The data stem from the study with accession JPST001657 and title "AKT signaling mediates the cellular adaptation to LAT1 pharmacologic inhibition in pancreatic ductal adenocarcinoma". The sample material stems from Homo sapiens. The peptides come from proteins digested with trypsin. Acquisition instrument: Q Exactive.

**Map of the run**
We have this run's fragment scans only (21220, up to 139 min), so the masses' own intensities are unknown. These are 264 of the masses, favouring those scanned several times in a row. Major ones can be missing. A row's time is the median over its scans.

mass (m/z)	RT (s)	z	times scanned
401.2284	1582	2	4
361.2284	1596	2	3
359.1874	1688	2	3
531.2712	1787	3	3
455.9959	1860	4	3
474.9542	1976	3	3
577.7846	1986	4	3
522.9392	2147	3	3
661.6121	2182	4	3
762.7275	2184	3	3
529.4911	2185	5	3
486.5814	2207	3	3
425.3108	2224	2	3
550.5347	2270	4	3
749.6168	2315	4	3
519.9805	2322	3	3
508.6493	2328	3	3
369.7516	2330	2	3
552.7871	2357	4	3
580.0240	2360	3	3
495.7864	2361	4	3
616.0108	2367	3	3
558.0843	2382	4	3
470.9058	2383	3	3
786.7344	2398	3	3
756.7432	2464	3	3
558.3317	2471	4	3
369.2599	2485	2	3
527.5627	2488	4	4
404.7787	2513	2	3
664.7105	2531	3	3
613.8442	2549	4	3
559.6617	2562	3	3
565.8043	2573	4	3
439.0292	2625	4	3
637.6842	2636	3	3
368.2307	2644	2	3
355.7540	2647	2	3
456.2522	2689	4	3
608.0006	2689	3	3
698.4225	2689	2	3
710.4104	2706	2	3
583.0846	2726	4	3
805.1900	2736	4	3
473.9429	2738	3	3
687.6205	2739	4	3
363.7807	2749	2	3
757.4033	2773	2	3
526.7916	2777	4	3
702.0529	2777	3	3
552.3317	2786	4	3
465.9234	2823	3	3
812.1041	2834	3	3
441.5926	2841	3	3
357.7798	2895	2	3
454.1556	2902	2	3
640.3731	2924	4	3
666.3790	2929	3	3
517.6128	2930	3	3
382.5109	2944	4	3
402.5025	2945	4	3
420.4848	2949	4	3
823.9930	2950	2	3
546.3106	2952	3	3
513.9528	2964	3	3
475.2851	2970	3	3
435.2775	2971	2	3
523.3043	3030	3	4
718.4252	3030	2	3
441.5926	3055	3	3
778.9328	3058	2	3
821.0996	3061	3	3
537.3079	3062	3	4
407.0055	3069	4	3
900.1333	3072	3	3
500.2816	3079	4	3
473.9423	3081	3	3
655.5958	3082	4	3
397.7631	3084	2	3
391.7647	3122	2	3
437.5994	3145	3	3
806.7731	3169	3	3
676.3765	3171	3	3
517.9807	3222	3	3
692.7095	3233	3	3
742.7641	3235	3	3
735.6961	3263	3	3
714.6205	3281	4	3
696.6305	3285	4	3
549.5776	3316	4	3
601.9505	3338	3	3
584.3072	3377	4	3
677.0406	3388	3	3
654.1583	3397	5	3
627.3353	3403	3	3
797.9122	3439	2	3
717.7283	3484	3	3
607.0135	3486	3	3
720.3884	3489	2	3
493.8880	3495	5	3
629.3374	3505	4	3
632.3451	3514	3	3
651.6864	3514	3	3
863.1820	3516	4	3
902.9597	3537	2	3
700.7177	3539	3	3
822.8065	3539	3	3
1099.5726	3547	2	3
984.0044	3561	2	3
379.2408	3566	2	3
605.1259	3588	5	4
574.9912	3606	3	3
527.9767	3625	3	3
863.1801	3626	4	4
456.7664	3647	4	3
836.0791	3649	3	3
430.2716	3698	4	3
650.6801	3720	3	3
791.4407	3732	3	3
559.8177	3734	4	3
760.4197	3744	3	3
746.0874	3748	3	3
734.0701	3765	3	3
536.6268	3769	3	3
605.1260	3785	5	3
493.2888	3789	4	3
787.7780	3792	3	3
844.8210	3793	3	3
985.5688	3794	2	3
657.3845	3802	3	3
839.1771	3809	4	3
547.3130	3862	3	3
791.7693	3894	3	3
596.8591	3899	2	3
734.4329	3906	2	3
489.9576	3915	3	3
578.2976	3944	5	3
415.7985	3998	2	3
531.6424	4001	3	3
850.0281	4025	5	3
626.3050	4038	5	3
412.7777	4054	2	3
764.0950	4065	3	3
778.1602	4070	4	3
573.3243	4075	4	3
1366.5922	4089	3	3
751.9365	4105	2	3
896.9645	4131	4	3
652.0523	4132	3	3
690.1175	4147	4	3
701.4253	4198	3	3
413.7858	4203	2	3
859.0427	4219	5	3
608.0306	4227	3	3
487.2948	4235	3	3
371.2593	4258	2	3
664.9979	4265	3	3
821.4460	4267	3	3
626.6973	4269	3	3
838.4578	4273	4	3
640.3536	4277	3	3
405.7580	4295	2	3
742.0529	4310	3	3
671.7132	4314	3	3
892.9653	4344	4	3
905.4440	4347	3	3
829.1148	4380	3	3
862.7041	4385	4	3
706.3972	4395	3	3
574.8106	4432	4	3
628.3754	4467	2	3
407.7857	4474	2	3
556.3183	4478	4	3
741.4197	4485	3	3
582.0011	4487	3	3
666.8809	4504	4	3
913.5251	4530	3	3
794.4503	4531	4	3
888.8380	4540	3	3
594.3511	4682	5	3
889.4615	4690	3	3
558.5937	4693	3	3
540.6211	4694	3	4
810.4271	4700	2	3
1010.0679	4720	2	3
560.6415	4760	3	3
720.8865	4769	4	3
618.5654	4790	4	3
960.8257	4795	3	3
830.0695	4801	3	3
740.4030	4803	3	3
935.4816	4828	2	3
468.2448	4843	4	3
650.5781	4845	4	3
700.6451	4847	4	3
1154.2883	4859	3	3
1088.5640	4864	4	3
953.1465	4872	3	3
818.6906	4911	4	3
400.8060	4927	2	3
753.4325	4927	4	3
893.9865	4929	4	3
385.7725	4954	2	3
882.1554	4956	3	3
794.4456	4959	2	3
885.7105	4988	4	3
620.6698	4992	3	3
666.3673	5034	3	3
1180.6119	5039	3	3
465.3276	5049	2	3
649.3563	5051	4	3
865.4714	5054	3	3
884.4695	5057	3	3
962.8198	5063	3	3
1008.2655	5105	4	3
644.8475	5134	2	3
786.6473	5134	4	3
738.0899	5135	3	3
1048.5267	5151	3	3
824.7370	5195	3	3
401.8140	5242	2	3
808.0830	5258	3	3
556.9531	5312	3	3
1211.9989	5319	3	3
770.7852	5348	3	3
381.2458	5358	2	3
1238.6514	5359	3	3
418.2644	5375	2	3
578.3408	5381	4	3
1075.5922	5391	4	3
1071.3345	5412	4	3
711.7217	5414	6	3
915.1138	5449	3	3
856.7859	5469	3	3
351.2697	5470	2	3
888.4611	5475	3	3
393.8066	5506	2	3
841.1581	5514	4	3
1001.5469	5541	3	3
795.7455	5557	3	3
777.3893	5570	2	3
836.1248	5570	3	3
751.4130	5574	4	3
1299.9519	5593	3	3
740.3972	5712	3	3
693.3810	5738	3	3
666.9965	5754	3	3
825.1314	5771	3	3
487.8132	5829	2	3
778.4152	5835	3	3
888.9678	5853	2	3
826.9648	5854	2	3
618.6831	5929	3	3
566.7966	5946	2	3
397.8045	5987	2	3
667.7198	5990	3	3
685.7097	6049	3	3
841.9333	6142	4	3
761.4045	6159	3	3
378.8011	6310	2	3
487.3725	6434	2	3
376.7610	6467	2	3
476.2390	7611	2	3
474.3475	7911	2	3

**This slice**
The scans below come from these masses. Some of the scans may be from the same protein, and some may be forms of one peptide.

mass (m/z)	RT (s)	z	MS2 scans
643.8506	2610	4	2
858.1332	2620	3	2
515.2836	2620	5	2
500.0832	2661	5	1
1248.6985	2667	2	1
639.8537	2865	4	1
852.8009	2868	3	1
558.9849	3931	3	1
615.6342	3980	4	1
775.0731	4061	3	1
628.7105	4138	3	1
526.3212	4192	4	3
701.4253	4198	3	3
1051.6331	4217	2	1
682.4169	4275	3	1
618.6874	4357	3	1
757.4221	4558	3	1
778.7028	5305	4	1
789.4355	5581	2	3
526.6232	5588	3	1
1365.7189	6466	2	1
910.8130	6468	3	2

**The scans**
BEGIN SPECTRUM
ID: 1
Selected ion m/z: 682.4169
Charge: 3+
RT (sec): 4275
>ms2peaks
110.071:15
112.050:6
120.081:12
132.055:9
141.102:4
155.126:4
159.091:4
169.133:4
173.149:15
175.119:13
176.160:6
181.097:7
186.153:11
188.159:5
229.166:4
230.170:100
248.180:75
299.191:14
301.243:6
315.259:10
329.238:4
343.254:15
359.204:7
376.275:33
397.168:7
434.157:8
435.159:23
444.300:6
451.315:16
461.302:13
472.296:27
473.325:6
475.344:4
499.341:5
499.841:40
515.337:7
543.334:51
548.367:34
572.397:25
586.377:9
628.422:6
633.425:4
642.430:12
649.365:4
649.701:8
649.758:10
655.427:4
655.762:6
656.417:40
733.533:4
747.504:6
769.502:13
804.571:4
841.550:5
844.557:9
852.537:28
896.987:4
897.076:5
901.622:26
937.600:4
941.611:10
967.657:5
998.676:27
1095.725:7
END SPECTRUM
Identified fragments: intact tag = 230.170, a1 = 315.259, b1 = 343.254, y1 = 376.275, a2 = 444.300, y4(2+) = 451.315, b2 = 472.296, y5(2+) = 499.841, a3 = 515.337, b3 = 543.334, y6(2+) = 548.367, a4 = 628.422, p-H3PO4(3+) = 649.758, b4 = 656.417, y2 = 733.533, b5 = 769.502, y3 = 804.571, b6-H3PO4 = 852.537, y4 = 901.622, y5 = 998.676, y6 = 1095.725
Candidate: (tmt)-LEAIIT(ph)PPPAK(tmt)K(tmt) (very strong)

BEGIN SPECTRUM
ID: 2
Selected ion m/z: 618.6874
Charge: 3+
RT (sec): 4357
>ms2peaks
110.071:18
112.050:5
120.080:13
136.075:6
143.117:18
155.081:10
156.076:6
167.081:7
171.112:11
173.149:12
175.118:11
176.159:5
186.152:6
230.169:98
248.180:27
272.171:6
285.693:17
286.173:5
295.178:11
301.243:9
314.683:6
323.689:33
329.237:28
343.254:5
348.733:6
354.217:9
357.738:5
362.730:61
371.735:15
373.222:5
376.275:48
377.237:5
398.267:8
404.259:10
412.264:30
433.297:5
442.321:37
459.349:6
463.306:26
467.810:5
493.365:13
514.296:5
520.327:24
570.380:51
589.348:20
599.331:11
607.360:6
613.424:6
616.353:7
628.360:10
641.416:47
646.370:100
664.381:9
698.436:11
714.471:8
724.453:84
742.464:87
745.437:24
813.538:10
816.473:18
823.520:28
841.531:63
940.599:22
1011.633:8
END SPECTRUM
Identified fragments: int(VA-CO) = 143.117, int(VA) = 171.112, intact tag = 230.169, y4-H3PO4(2+) = 295.178, a1 = 301.243, y5-H3PO4(2+) = 323.689, b1 = 329.237, y6-H3PO4(2+) = 373.222, y1 = 376.275, b2 = 442.321, y2 = 463.306, y3 = 520.327, b3 = 570.380, y4-H3PO4 = 589.348, a4 = 613.424, b4 = 641.416, y5-H3PO4 = 646.370, a5 = 714.471, b5-H2O = 724.453, b5 = 742.464, y6-H3PO4 = 745.437, a6 = 813.538, y7-H3PO4 = 816.473, b6-H2O = 823.520, b6 = 841.531, b7 = 940.599, b8 = 1011.633
Candidate: (tmt)-VLQATVVAVGS(ph)GSK(tmt) (very strong)

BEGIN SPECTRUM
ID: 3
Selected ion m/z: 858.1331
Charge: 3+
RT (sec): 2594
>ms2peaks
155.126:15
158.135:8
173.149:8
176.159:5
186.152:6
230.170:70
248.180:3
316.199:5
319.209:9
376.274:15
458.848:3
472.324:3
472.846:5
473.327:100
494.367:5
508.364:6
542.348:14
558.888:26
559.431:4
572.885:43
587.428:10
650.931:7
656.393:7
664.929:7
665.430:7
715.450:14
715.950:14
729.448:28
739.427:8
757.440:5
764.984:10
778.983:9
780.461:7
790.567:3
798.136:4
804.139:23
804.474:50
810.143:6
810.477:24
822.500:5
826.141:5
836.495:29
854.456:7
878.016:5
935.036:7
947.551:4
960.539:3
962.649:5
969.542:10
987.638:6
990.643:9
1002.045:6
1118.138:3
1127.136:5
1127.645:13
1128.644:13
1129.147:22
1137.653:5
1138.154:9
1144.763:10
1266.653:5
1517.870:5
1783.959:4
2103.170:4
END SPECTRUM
Identified fragments: intact tag = 230.170, y1 = 376.274, b2(2+) = 472.846, y2 = 473.327, b3(2+) = 508.364, y3-H3PO4 = 542.348, a1 = 559.431, b4(2+) = 572.885, b1 = 587.428, y4-H3PO4 = 656.393, b6(2+) = 664.929, b6(2+) 13C = 665.430, b7(2+) = 729.448, b8(2+) = 778.983, b9(2+) = 836.495, b4 = 1144.763
Candidate: (tmt)-K(tmt)K(tmt)AEPSEVDM(ox)NS(ph)PK(tmt) (very strong)

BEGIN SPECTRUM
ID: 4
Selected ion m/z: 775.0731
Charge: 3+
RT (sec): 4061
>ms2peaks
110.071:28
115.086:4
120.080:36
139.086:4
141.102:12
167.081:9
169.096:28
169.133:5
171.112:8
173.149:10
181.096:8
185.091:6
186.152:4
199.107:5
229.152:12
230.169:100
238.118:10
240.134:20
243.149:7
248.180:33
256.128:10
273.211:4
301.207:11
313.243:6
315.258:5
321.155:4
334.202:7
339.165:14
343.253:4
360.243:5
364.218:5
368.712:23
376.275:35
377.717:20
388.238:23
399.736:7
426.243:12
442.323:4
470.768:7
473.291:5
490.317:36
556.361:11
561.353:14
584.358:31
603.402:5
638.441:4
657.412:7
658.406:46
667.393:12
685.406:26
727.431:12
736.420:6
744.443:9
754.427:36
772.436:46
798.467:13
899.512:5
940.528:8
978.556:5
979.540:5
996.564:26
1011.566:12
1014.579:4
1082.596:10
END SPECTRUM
Identified fragments: imm. F = 120.080, int(PA-CO) = 141.102, int(SP-H2O) = 167.081, int(PA) = 169.096, int(PT-CO) = 171.112, int(PT-H2O) = 181.096, int(SP) = 185.091, int(PT) = 199.107, intact tag = 230.169, int(SPA-H2O) = 238.118, int(PAA) = 240.134, int(SPA) = 256.128, a1 = 273.211, b1 = 301.207, a2 = 360.243, y5-H3PO4(2+) = 364.218, y1 = 376.275, b2 = 388.238, y6-H3PO4(2+) = 399.736, y2-NH3 = 473.291, y2 = 490.317, a4 = 556.361, y3 = 561.353, b4 = 584.358, a5 = 657.412, y4 = 658.406, b5-H2O = 667.393, b5 = 685.406, y5-H3PO4 = 727.431, a6 = 744.443, b6-H2O = 754.427, b6 = 772.436, y6-H3PO4 = 798.467, y7-H3PO4 = 899.512, b8 = 940.528, y8-H3PO4 = 996.564, b9 = 1011.566, b10 = 1082.596
Candidate: (tmt)-ASPVTSPAAAFPTAS(ph)PANK(tmt) (very strong)

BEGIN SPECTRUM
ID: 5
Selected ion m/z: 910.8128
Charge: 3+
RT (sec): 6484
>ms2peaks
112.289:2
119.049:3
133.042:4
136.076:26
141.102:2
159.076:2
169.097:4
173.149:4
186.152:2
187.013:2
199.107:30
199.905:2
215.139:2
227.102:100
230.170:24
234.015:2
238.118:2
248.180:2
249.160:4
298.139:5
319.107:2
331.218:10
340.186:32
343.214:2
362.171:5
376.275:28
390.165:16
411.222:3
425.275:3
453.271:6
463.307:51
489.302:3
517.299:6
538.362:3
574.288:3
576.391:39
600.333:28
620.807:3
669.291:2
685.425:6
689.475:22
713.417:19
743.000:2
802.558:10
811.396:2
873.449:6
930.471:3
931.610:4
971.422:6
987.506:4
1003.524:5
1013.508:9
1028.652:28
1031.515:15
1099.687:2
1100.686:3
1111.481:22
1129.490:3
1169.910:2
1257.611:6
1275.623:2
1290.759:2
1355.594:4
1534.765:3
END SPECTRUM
Identified fragments: imm. C(cam) = 133.042, imm. Y = 136.076, int(AP-CO) = 141.102, int(GT) = 159.076, int(AP) = 169.097, int(TP) = 199.107, int(PE) = 227.102, intact tag = 230.170, int(APE) = 298.139, int(C(cam)GT) = 319.107, b1 = 331.218, int(PEI) = 340.186, y1 = 376.275, int(PEY) = 390.165, int(LAPE) = 411.222, int(PEII) = 453.271, y2 = 463.307, a2 = 489.302, b2 = 517.299, int(PEYLA) = 574.288, y3 = 576.391, b3-H3PO4 = 600.333, y4 = 689.475, b4-H3PO4 = 713.417, y5 = 802.558, b4 = 811.396, b5-H3PO4 = 873.449, b6-H3PO4 = 930.471, y6 = 931.610, b5 = 971.422, y7 = 1028.652, b7-H3PO4 = 1031.515, y8 = 1099.687, y8 13C = 1100.686, b7-H2O = 1111.481, b7 = 1129.490, b9-H3PO4 = 1257.611, b9 = 1355.594
Candidate: (tmt)-TWT(ph)LC(cam)GTPEYLAPEIILSK(tmt) (very strong)

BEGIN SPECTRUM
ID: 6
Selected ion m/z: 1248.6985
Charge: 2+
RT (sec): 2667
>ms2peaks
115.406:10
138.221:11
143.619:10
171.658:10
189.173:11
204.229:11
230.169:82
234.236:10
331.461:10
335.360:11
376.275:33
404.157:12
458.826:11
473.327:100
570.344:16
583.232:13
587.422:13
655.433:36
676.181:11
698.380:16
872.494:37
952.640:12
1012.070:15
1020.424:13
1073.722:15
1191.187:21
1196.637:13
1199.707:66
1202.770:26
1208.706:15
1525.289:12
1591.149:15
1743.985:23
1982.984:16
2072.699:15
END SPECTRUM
Identified fragments: intact tag = 230.169, y1 = 376.275, y2 = 473.327, b1 = 587.422, y4-H3PO4 = 655.433, b9(2+) = 872.494, b12-H3PO4(2+) = 1012.070, b3 = 1073.722, y9-H3PO4 = 1196.637, p-H3PO4(2+) = 1199.707, b4 = 1202.770, b9 = 1743.985
Candidate: (tmt)-K(tmt)K(tmt)EEPSQNDIS(ph)PK(tmt) (very strong)

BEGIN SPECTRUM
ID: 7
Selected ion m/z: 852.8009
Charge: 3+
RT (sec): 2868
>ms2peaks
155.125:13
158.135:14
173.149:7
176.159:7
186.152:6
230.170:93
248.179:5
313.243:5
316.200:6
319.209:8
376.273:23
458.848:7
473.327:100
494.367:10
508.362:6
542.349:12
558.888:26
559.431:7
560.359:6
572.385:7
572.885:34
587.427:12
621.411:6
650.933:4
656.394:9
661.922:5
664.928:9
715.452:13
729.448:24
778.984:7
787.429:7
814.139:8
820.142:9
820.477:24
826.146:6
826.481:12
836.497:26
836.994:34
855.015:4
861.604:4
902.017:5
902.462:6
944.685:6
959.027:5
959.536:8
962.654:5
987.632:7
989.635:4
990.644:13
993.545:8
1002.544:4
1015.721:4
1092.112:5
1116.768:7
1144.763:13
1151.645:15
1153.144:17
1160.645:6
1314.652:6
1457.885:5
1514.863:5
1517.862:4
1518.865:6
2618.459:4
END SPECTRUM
Compared with scan 3, the neutral mass is about 16.00 Da lighter. Shared peaks include that scan's b4, b4(2+), b6(2+), b7(2+), b8(2+), b9(2+), y1 and y2.
Identified fragments: intact tag = 230.170, y1 = 376.273, y2 = 473.327, b3(2+) = 508.362, y3-H3PO4 = 542.349, a1 = 559.431, b4(2+) = 572.885, b1 = 587.427, b5(2+) = 621.411, y4-H3PO4 = 656.394, b6(2+) = 664.928, b7(2+) = 729.448, b8(2+) = 778.984, y5-H3PO4 = 787.429, p-H3PO4(3+) = 820.142, p-H3PO4(3+) 13C = 820.477, b9(2+) = 836.497, b9(2+) 13C = 836.994, b10(2+) = 902.017, y6-H3PO4 = 902.462, b2 = 944.685, b12-H3PO4(2+) = 993.545, b3 = 1015.721, a4 = 1116.768, b4 = 1144.763, y10-H3PO4 = 1314.652, b7 = 1457.885
Candidate: (tmt)-K(tmt)K(tmt)AEPSEVDMNS(ph)PK(tmt) (very strong)

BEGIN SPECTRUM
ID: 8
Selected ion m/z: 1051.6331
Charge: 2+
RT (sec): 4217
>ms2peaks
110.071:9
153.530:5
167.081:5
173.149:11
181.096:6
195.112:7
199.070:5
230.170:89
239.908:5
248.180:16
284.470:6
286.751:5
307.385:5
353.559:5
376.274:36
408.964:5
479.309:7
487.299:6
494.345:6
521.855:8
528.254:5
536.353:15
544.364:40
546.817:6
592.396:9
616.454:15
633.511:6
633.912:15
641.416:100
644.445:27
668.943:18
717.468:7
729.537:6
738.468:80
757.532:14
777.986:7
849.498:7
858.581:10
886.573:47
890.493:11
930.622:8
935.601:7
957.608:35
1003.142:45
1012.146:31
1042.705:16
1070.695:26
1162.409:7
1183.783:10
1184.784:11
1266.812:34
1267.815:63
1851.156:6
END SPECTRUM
Identified fragments: int(PP) = 195.112, intact tag = 230.170, y1 = 376.274, y3 = 544.364, b7(2+) = 592.396, a2 = 616.454, b8-H3PO4(2+) = 633.912, y4 = 641.416, b2 = 644.445, a3 = 729.537, y5 = 738.468, b3 = 757.532, a4 = 858.581, b4 = 886.573, b5 = 957.608, a6 = 1042.705, b6 = 1070.695, b7 = 1183.783, b7 13C = 1184.784, b8-H3PO4 = 1266.812
Candidate: (tmt)-GK(tmt)LEAIIT(ph)PPPAK(tmt) (very strong)

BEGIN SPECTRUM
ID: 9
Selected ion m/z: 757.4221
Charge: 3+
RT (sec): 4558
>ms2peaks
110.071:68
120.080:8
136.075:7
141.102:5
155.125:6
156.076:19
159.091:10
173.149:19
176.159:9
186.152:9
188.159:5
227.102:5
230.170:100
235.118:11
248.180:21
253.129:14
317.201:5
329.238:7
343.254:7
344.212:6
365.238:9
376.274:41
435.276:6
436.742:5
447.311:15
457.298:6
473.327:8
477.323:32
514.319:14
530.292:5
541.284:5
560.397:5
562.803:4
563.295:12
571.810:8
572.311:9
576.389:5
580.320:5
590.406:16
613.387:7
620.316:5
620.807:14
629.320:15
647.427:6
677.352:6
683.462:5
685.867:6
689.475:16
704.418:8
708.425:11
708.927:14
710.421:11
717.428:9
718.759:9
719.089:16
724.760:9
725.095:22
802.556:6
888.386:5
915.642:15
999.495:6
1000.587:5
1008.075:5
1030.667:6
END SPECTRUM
Identified fragments: intact tag = 230.170, b1 = 317.201, y1 = 376.274, y2 = 477.323, b8-H3PO4(2+) = 571.810, b8-H3PO4(2+) 13C = 572.311, y3 = 590.406, b9-H3PO4(2+) = 629.320, b10-H3PO4(2+) = 685.867, y4 = 689.475, p-H3PO4(3+) = 724.760, p-H3PO4(3+) 13C = 725.095, y5 = 802.556, y6 = 915.642, y7 = 1030.667
Candidate: (tmt)-STS(ph)RDRLDDIIVLTK(tmt) (weak); or (tmt)-ST(ph)SRDRLDDIIVLTK(tmt) (weak); or (tmt)-S(ph)TSRDRLDDIIVLTK(tmt) (very weak)

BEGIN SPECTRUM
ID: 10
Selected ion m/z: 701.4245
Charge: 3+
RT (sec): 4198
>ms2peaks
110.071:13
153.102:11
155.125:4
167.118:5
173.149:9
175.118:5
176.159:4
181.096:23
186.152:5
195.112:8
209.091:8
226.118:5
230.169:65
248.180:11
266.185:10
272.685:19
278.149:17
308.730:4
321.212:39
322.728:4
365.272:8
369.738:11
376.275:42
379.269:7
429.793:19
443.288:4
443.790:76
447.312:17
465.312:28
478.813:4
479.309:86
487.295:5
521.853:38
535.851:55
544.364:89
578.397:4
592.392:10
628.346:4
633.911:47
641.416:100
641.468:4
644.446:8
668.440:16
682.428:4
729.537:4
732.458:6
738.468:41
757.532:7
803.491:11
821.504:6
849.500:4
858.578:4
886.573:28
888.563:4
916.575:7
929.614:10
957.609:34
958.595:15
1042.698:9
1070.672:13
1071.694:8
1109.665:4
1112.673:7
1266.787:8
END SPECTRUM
Same neutral mass as scan 8, in a different charge state and at about the same time. Recurring here: that scan's b3, b4, b5, b7(2+), y1, y3, y4 and y5.
Identified fragments: int(PP-CO) = 167.118, int(PP) = 195.112, intact tag = 230.169, y3(2+) = 272.685, y4(2+) = 321.212, b2(2+) = 322.728, y5(2+) = 369.738, y1 = 376.275, b3(2+) = 379.269, b4(2+) = 443.790, y2 = 447.312, b5(2+) = 479.309, b6(2+) = 535.851, y3 = 544.364, b7(2+) = 592.392, b8-H3PO4(2+) = 633.911, y4 = 641.416, b2 = 644.446, a3 = 729.537, y5 = 738.468, b3 = 757.532, y6-H3PO4 = 821.504, a4 = 858.578, b4 = 886.573, a5 = 929.614, b5 = 957.609
Candidate: (tmt)-GK(tmt)LEAIIT(ph)PPPAK(tmt) (very strong)

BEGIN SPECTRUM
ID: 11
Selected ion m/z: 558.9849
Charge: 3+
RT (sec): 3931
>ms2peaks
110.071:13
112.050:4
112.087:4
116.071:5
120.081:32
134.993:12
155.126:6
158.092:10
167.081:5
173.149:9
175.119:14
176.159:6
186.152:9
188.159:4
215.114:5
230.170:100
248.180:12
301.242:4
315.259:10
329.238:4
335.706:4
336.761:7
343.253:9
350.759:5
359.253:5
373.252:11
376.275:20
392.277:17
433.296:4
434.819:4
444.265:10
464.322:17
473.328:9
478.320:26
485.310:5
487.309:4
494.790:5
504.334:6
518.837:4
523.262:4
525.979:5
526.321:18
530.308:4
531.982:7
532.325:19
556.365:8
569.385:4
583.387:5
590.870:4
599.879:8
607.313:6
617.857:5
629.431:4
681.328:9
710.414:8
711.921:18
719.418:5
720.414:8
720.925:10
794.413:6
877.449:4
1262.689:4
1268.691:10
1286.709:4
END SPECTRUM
Identified fragments: imm. R-NH3 = 112.087, imm. F = 120.081, y1-NH3 = 158.092, y1 = 175.119, y2-NH3 = 215.114, intact tag = 230.170, a1 = 315.259, b1 = 343.253, b2(2+) = 350.759, b3-H3PO4(2+) = 392.277, y5 = 523.262, b5(2+) = 526.321, b7-H3PO4(2+) = 556.365, b8-H3PO4(2+) = 599.879, y10-H3PO4(2+) = 617.857, y7 = 681.328, y8 = 794.413, y9-H3PO4 = 877.449
Candidate: (tmt)-IK(tmt)T(ph)LGTGSFGR (very strong)

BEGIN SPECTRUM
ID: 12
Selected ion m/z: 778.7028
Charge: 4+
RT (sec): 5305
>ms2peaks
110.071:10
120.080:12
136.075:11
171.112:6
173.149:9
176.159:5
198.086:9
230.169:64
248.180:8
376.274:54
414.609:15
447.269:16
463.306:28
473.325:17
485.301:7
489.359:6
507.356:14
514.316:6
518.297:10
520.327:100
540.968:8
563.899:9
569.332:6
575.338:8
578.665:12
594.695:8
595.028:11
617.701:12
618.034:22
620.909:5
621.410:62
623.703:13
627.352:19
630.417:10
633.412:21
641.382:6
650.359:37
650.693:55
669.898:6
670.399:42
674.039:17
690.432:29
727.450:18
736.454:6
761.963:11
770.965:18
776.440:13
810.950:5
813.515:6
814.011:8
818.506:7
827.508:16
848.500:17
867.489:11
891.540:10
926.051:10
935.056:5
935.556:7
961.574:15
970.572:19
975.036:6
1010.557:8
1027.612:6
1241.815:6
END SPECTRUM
Identified fragments: int(GL) = 171.112, intact tag = 230.169, y1 = 376.274, b5(3+) = 447.269, y2 = 463.306, b3-H3PO4(2+) = 507.356, y3 = 520.327, b4-H3PO4(2+) = 563.899, b5-H3PO4(2+) = 621.410, b10(3+) = 627.352, y4 = 633.412, b5(2+) = 670.399, y5 = 690.432, b7-H3PO4(2+) = 727.450, b8-H3PO4(2+) = 770.965, b7(2+) = 776.440, b8-H2O(2+) = 810.950, b9-H3PO4(2+) = 827.508, y7 = 848.500, b9-H2O(2+) = 867.489, b10-H3PO4(2+) = 891.540, b11-H3PO4(2+) = 935.056, b11-H3PO4(2+) 13C = 935.556, b12-H3PO4(2+) = 970.572, b11-H2O(2+) = 975.036, b12-H2O(2+) = 1010.557, b5-H3PO4 = 1241.815
Candidate: (tmt)-K(tmt)K(tmt)S(ph)IDPDSIQSALLASGLGSK(tmt) (very strong)

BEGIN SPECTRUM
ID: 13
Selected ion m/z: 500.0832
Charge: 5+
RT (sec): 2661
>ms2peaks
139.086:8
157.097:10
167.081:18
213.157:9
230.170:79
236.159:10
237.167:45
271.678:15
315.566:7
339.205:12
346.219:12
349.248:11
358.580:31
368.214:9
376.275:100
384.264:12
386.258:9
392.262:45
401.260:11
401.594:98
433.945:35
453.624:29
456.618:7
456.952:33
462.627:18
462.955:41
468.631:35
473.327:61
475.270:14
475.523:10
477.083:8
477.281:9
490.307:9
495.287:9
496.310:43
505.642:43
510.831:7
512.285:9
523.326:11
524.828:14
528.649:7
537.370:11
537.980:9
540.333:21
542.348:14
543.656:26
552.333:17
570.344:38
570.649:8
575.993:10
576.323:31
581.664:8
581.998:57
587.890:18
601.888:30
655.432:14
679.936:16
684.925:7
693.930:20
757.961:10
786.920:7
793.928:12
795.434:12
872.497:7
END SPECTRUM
The same neutral mass as scan 6, in a different charge state and at about the same time. Recurring here: that scan's b9(2+), y1 and y2.
Identified fragments: intact tag = 230.170, y2(2+) = 237.167, y3-H3PO4(2+) = 271.678, b2(3+) = 315.566, b3(3+) = 358.580, y1 = 376.275, b4(3+) = 401.594, b5(3+) = 433.945, b6(3+) = 462.955, y2 = 473.327, b7(3+) = 505.642, b3(2+) = 537.370, y3-H3PO4 = 542.348, b8(3+) = 543.656, b9(3+) = 581.998, b4(2+) = 601.888, y4-H3PO4 = 655.432, b6-H2O(2+) = 684.925, b6(2+) = 693.930, b7(2+) = 757.961, b9(2+) = 872.497
Candidate: (tmt)-K(tmt)K(tmt)EEPSQNDIS(ph)PK(tmt) (very strong)

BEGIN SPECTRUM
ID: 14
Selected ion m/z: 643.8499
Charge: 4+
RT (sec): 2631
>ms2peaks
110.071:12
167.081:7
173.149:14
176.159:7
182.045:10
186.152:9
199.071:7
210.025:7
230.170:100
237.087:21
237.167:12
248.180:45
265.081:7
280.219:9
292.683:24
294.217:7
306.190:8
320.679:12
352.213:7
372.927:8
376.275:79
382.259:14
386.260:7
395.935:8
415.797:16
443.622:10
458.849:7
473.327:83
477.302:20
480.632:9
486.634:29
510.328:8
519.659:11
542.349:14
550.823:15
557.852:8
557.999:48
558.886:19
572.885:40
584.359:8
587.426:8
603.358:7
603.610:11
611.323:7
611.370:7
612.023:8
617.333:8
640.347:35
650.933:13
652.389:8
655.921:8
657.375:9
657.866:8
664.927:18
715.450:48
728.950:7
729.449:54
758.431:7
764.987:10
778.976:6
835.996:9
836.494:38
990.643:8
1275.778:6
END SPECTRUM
The same neutral mass as scan 3, at another charge. Shared peaks include scan 3's b1, b4(2+), b6(2+), b7(2+), b8(2+), b9(2+), y1 and y2.
Identified fragments: intact tag = 230.170, y2(2+) = 237.167, b1(2+) = 294.217, y1 = 376.275, b4(3+) = 382.259, b6(3+) = 443.622, y2 = 473.327, b7(3+) = 486.634, b8(3+) = 519.659, y3-H3PO4 = 542.349, b9(3+) = 557.999, b4(2+) = 572.885, b1 = 587.426, b6-H2O(2+) = 655.921, b6(2+) = 664.927, b7(2+) = 729.449, b8(2+) = 778.976, b9(2+) = 836.494
Candidate: (tmt)-K(tmt)K(tmt)AEPSEVDM(ox)NS(ph)PK(tmt) (very strong)

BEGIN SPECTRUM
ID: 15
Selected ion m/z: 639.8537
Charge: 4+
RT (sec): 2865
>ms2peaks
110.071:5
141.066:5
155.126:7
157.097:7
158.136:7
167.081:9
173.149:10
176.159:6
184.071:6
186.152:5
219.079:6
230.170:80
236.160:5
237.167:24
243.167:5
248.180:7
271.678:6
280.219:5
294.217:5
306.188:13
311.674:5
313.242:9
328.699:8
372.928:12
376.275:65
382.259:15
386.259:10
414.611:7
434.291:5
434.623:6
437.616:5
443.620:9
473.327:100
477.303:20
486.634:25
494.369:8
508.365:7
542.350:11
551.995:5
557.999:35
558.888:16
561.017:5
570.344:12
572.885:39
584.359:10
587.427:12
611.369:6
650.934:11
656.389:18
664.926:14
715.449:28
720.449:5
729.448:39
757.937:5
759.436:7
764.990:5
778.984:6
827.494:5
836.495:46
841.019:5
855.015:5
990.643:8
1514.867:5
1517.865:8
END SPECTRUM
Same neutral mass as scan 7, at another charge and at about the same time. The peaks in common include scan 7's b3(2+), b4(2+), b6(2+), b7(2+), b8(2+), b9(2+), y1 and y2.
Identified fragments: intact tag = 230.170, y2(2+) = 237.167, y3-H3PO4(2+) = 271.678, b1(2+) = 294.217, y4-H3PO4(2+) = 328.699, y1 = 376.275, b4(3+) = 382.259, b5(3+) = 414.611, b6(3+) = 443.620, y2 = 473.327, b7(3+) = 486.634, b3(2+) = 508.365, y3-H3PO4 = 542.350, b9(3+) = 557.999, b4(2+) = 572.885, b1 = 587.427, y4-H3PO4 = 656.389, b6(2+) = 664.926, b7-H2O(2+) = 720.449, b7(2+) = 729.448, b8(2+) = 778.984, b9-H2O(2+) = 827.494, b9(2+) = 836.495
Candidate: (tmt)-K(tmt)K(tmt)AEPSEVDMNS(ph)PK(tmt) (very strong)

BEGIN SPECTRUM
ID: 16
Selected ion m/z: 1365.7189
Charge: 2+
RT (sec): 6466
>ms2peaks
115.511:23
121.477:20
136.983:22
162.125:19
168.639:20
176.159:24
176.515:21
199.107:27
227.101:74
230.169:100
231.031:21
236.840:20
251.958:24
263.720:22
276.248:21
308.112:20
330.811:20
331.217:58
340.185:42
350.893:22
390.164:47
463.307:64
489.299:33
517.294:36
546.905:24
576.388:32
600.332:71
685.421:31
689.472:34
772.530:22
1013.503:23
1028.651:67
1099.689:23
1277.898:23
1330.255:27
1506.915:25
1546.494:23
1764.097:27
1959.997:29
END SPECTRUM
The same neutral mass as scan 5, in a different charge state and at about the same time. The peaks in common include that scan's b1, b2, y2, y3, y4, y7 and y8.
Identified fragments: intact tag = 230.169, b1 = 331.217, int(PEI) = 340.185, int(PEY) = 390.164, y2 = 463.307, a2 = 489.299, b2 = 517.294, y3 = 576.388, b3-H3PO4 = 600.332, y4 = 689.472, y7 = 1028.651, y8 = 1099.689
Candidate: (tmt)-TWT(ph)LC(cam)GTPEYLAPEIILSK(tmt) (moderate); or (tmt)-TWTLC(cam)GT(ph)PEYLAPEIILSK(tmt) (very weak)

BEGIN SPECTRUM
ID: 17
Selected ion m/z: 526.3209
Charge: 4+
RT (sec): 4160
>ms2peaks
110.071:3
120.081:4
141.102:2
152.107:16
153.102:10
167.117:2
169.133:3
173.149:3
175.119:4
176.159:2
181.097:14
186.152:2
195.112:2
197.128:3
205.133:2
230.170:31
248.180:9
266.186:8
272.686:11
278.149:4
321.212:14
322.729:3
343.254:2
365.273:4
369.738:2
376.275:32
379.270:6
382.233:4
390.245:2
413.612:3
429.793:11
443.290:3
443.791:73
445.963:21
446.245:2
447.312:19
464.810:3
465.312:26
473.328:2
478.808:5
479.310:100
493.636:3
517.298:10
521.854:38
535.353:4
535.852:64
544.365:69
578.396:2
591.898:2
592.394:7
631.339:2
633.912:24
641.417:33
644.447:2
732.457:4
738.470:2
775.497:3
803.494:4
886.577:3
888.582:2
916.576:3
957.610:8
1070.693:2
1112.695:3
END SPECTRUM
Same neutral mass as scan 10, at another charge. The peaks in common include scan 10's y1, y2, y3, y3(2+), y4, y4(2+), y5 and y5(2+).
Identified fragments: int(PP-CO) = 167.117, int(PP) = 195.112, intact tag = 230.170, y3(2+) = 272.686, y4(2+) = 321.212, b2(2+) = 322.729, y5(2+) = 369.738, y1 = 376.275, b3(2+) = 379.270, b4(2+) = 443.791, y2 = 447.312, b5(2+) = 479.310, b6(2+) = 535.852, y3 = 544.365, b7(2+) = 592.394, b8-H3PO4(2+) = 633.912, y4 = 641.417, b2 = 644.447, y5 = 738.470, b4 = 886.577, b5 = 957.610, b6 = 1070.693
Candidate: (tmt)-GK(tmt)LEAIIT(ph)PPPAK(tmt) (very strong)

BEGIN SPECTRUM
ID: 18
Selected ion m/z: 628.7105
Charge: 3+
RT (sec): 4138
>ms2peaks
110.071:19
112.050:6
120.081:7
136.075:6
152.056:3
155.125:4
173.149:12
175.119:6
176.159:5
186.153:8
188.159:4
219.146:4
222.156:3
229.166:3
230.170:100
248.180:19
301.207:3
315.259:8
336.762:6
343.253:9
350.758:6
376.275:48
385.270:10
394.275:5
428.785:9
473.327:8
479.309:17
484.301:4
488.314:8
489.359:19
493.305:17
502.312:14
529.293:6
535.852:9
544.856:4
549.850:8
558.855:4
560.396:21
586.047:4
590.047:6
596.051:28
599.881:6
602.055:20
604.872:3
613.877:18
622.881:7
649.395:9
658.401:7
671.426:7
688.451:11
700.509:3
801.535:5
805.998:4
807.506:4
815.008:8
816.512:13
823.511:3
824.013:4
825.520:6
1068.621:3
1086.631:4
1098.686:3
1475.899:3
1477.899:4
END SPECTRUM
Identified fragments: intact tag = 230.170, a1 = 315.259, b1 = 343.253, b2(2+) = 350.758, y1 = 376.275, b3-H2O(2+) = 385.270, b3(2+) = 394.275, b4-H3PO4(2+) = 428.785, y2 = 489.359, b5-H3PO4(2+) = 493.305, b6-H3PO4(2+) = 549.850, y3 = 560.396, p-H3PO4(3+) = 596.051, b7-H3PO4(2+) = 613.877, b8-H3PO4(2+) = 649.395, y4-NH3 = 671.426, y4 = 688.451, b2 = 700.509, y5 = 801.535, y8-H3PO4 = 1086.631, b6-H3PO4 = 1098.686
Candidate: (tmt)-LK(tmt)SS(ph)ELQAIK(tmt) (weak); or (tmt)-LK(tmt)S(ph)SELQAIK(tmt) (weak)

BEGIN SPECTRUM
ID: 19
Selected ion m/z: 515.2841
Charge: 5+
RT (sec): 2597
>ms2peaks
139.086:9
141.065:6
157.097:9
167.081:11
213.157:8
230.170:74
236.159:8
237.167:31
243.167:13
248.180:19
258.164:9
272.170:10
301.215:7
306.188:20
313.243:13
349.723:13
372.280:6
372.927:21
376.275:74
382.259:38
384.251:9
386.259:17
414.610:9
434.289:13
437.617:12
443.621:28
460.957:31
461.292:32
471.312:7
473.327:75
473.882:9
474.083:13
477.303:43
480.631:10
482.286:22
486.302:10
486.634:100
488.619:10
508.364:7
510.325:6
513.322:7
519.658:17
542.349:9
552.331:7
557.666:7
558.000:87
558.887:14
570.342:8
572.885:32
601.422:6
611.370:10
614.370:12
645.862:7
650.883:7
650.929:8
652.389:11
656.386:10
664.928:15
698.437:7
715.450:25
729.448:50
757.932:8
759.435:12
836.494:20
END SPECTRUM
Same neutral mass as scan 3, in a different charge state and at about the same time. The peaks in common include scan 3's b3(2+), b4(2+), b6(2+), b7(2+), b9(2+), y1 and y2.
Identified fragments: intact tag = 230.170, y2(2+) = 237.167, y1 = 376.275, b4(3+) = 382.259, b5(3+) = 414.610, b6(3+) = 443.621, y2 = 473.327, b7(3+) = 486.634, b3(2+) = 508.364, b8(3+) = 519.658, y3-H3PO4 = 542.349, b9(3+) = 558.000, b4(2+) = 572.885, y4-H3PO4 = 656.386, b6(2+) = 664.928, b7(2+) = 729.448, b9(2+) = 836.494
Candidate: (tmt)-K(tmt)K(tmt)AEPSEVDM(ox)NS(ph)PK(tmt) (very strong)

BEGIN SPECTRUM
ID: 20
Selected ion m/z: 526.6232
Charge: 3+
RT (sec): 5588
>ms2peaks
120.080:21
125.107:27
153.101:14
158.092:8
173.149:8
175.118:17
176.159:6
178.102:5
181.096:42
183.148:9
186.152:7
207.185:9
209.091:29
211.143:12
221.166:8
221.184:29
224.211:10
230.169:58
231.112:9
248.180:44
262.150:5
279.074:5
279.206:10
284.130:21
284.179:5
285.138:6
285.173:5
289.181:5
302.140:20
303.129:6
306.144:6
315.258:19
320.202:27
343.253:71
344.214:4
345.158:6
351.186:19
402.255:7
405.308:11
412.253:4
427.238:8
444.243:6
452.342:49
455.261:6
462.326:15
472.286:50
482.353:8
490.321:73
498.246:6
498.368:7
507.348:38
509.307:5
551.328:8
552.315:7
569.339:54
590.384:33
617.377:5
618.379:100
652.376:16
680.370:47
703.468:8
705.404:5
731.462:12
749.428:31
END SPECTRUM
Identified fragments: imm. F = 120.080, y1-NH3 = 158.092, y1 = 175.118, int(LP-CO) = 183.148, int(LP) = 211.143, intact tag = 230.169, y2 = 262.150, int(PT(ph)) = 279.074, y5(2+) = 285.173, a1 = 315.258, b1 = 343.253, y4-NH3 = 455.261, a2 = 462.326, y4 = 472.286, b2 = 490.321, y5-H2O = 551.328, y5-NH3 = 552.315, y5 = 569.339, a3 = 590.384, b3 = 618.379, y6-H3PO4 = 652.376, a4 = 703.468, b4 = 731.462, y7-H3PO4 = 749.428
Candidate: (tmt)-LFQLPT(ph)PPLSR (strong)

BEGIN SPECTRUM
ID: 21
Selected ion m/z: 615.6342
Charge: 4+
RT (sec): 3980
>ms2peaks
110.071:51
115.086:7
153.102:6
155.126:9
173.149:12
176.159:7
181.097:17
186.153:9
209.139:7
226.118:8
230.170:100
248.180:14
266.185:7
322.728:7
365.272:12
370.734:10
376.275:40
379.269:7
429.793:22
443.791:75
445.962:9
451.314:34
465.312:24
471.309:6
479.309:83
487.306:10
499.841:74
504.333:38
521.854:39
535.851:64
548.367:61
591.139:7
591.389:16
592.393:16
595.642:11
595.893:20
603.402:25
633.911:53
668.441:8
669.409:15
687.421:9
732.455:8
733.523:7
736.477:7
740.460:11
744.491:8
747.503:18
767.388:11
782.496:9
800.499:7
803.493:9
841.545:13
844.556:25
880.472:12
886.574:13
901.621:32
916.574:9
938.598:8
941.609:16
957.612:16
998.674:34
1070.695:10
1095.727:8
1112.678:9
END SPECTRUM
Against scan 17, this peptide measures about 357.25 Da heavier. Recurring here: scan 17's b4, b4(2+), b5, b5(2+), b6, b6(2+), b7(2+) and y1. Shifted by that mass, divided by the ion's charge: scan 17's y3 to 901.621 (y4 here), y3(2+) to 451.314 (y4(2+) here), y4 to 998.674 (y5 here), y4(2+) to 499.841 (y5(2+) here), y5 to 1095.727 (y6 here).
Identified fragments: intact tag = 230.170, b2(2+) = 322.728, y1 = 376.275, b3(2+) = 379.269, b4(2+) = 443.791, y4(2+) = 451.314, b5(2+) = 479.309, y5(2+) = 499.841, b6(2+) = 535.851, y6(2+) = 548.367, p-H3PO4(4+) = 591.139, p-H3PO4(4+) 13C = 591.389, b7(2+) = 592.393, b8-H3PO4(2+) = 633.911, b4 = 886.574, y4 = 901.621, b5 = 957.612, y5 = 998.674, b6 = 1070.695, y6 = 1095.727
Candidate: (tmt)-GK(tmt)LEAIIT(ph)PPPAK(tmt)K(tmt) (very strong)

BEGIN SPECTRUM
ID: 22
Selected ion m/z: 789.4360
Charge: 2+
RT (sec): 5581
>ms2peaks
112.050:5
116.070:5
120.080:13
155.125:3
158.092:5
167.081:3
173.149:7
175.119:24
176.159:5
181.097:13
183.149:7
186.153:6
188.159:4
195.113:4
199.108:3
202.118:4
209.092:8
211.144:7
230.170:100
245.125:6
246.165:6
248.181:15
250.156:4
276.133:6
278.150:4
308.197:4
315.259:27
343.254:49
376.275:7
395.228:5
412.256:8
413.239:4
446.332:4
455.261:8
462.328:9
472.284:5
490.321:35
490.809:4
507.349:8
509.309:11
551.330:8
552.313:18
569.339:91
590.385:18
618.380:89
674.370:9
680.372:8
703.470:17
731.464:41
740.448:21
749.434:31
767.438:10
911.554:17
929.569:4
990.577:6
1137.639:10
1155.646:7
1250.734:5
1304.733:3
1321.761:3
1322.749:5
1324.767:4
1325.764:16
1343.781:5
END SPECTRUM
The same neutral mass as scan 20, in a different charge state and at about the same time. Shared peaks include scan 20's b1, b2, b3, b4, y1, y4 and y5.
Identified fragments: imm. F = 120.080, y1-NH3 = 158.092, y1 = 175.119, int(LP-CO) = 183.149, int(PP) = 195.113, int(LP) = 211.144, intact tag = 230.170, y2-NH3 = 245.125, int(FQ) = 276.133, int(PPL) = 308.197, a1 = 315.259, b1 = 343.254, int(PPLS) = 395.228, y4-NH3 = 455.261, a2 = 462.328, y4 = 472.284, b2 = 490.321, y5-H2O = 551.330, y5-NH3 = 552.313, y5 = 569.339, a3 = 590.385, b3 = 618.380, a4 = 703.470, b4 = 731.464, p-H3PO4(2+) = 740.448, y7-H3PO4 = 749.434, b6-H3PO4 = 911.554, y9-H3PO4 = 990.577, y10-H3PO4 = 1137.639
Candidate: (tmt)-LFQLPT(ph)PPLSR (very strong)

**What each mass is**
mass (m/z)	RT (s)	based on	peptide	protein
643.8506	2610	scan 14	(tmt)-K(tmt)K(tmt)AEPSEVDM(ox)NS(ph)PK(tmt)	DDX21
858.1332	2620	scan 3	(tmt)-K(tmt)K(tmt)AEPSEVDM(ox)NS(ph)PK(tmt)	DDX21
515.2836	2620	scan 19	(tmt)-K(tmt)K(tmt)AEPSEVDM(ox)NS(ph)PK(tmt)	DDX21
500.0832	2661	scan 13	(tmt)-K(tmt)K(tmt)EEPSQNDIS(ph)PK(tmt)	DDX21
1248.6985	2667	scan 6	(tmt)-K(tmt)K(tmt)EEPSQNDIS(ph)PK(tmt)	DDX21
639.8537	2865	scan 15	(tmt)-K(tmt)K(tmt)AEPSEVDMNS(ph)PK(tmt)	DDX21
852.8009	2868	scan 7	(tmt)-K(tmt)K(tmt)AEPSEVDMNS(ph)PK(tmt)	DDX21
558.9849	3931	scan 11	(tmt)-IK(tmt)T(ph)LGTGSFGR	PRKACA
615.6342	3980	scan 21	(tmt)-GK(tmt)LEAIIT(ph)PPPAK(tmt)K(tmt)	MACROH2A1
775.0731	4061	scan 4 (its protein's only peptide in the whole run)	(tmt)-ASPVTSPAAAFPTAS(ph)PANK(tmt)	BAZ2A (rests on one peptide)
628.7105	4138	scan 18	(tmt)-LK(tmt)SS(ph)ELQAIK(tmt) (site uncertain)	RALY
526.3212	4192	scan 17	(tmt)-GK(tmt)LEAIIT(ph)PPPAK(tmt)	MACROH2A1
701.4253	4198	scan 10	(tmt)-GK(tmt)LEAIIT(ph)PPPAK(tmt)	MACROH2A1
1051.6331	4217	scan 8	(tmt)-GK(tmt)LEAIIT(ph)PPPAK(tmt)	MACROH2A1
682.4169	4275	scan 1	(tmt)-LEAIIT(ph)PPPAK(tmt)K(tmt)	MACROH2A1
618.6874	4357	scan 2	(tmt)-VLQATVVAVGS(ph)GSK(tmt)	HSPE1
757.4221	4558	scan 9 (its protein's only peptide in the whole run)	(tmt)-STS(ph)RDRLDDIIVLTK(tmt) (site uncertain)	LYSMD3 (rests on one peptide)
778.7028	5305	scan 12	(tmt)-K(tmt)K(tmt)S(ph)IDPDSIQSALLASGLGSK(tmt)	SBNO1
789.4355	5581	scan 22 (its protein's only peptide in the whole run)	(tmt)-LFQLPT(ph)PPLSR	CEPT1 (rests on one peptide)
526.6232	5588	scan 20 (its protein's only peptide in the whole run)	(tmt)-LFQLPT(ph)PPLSR	CEPT1 (rests on one peptide)
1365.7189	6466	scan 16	(tmt)-TWT(ph)LC(cam)GTPEYLAPEIILSK(tmt) (site uncertain)	PRKACA (or a close relative)
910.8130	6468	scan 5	(tmt)-TWT(ph)LC(cam)GTPEYLAPEIILSK(tmt)	PRKACA (or a close relative)

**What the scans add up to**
- Scans 1, 8, 10, 17 and 21: 3 peptides of Core histone macro-H2A.1 (MACROH2A1, O75367). These scans cover residues 122-135 of its 369 residues.
- Scans 3, 6, 7, 13, 14, 15 and 19: 2 peptides of Nucleolar RNA helicase 2 (DDX21, Q9NR30). These scans cover residues 60-73 and 79-91 of its 783 residues.
- Scans 5, 11 and 16: 2 peptides of cAMP-dependent protein kinase catalytic subunit alpha (PRKACA, P17612). These scans cover residues 47-57 and 196-214 of its 351 residues. 1 of the peptides could also come from a close relative.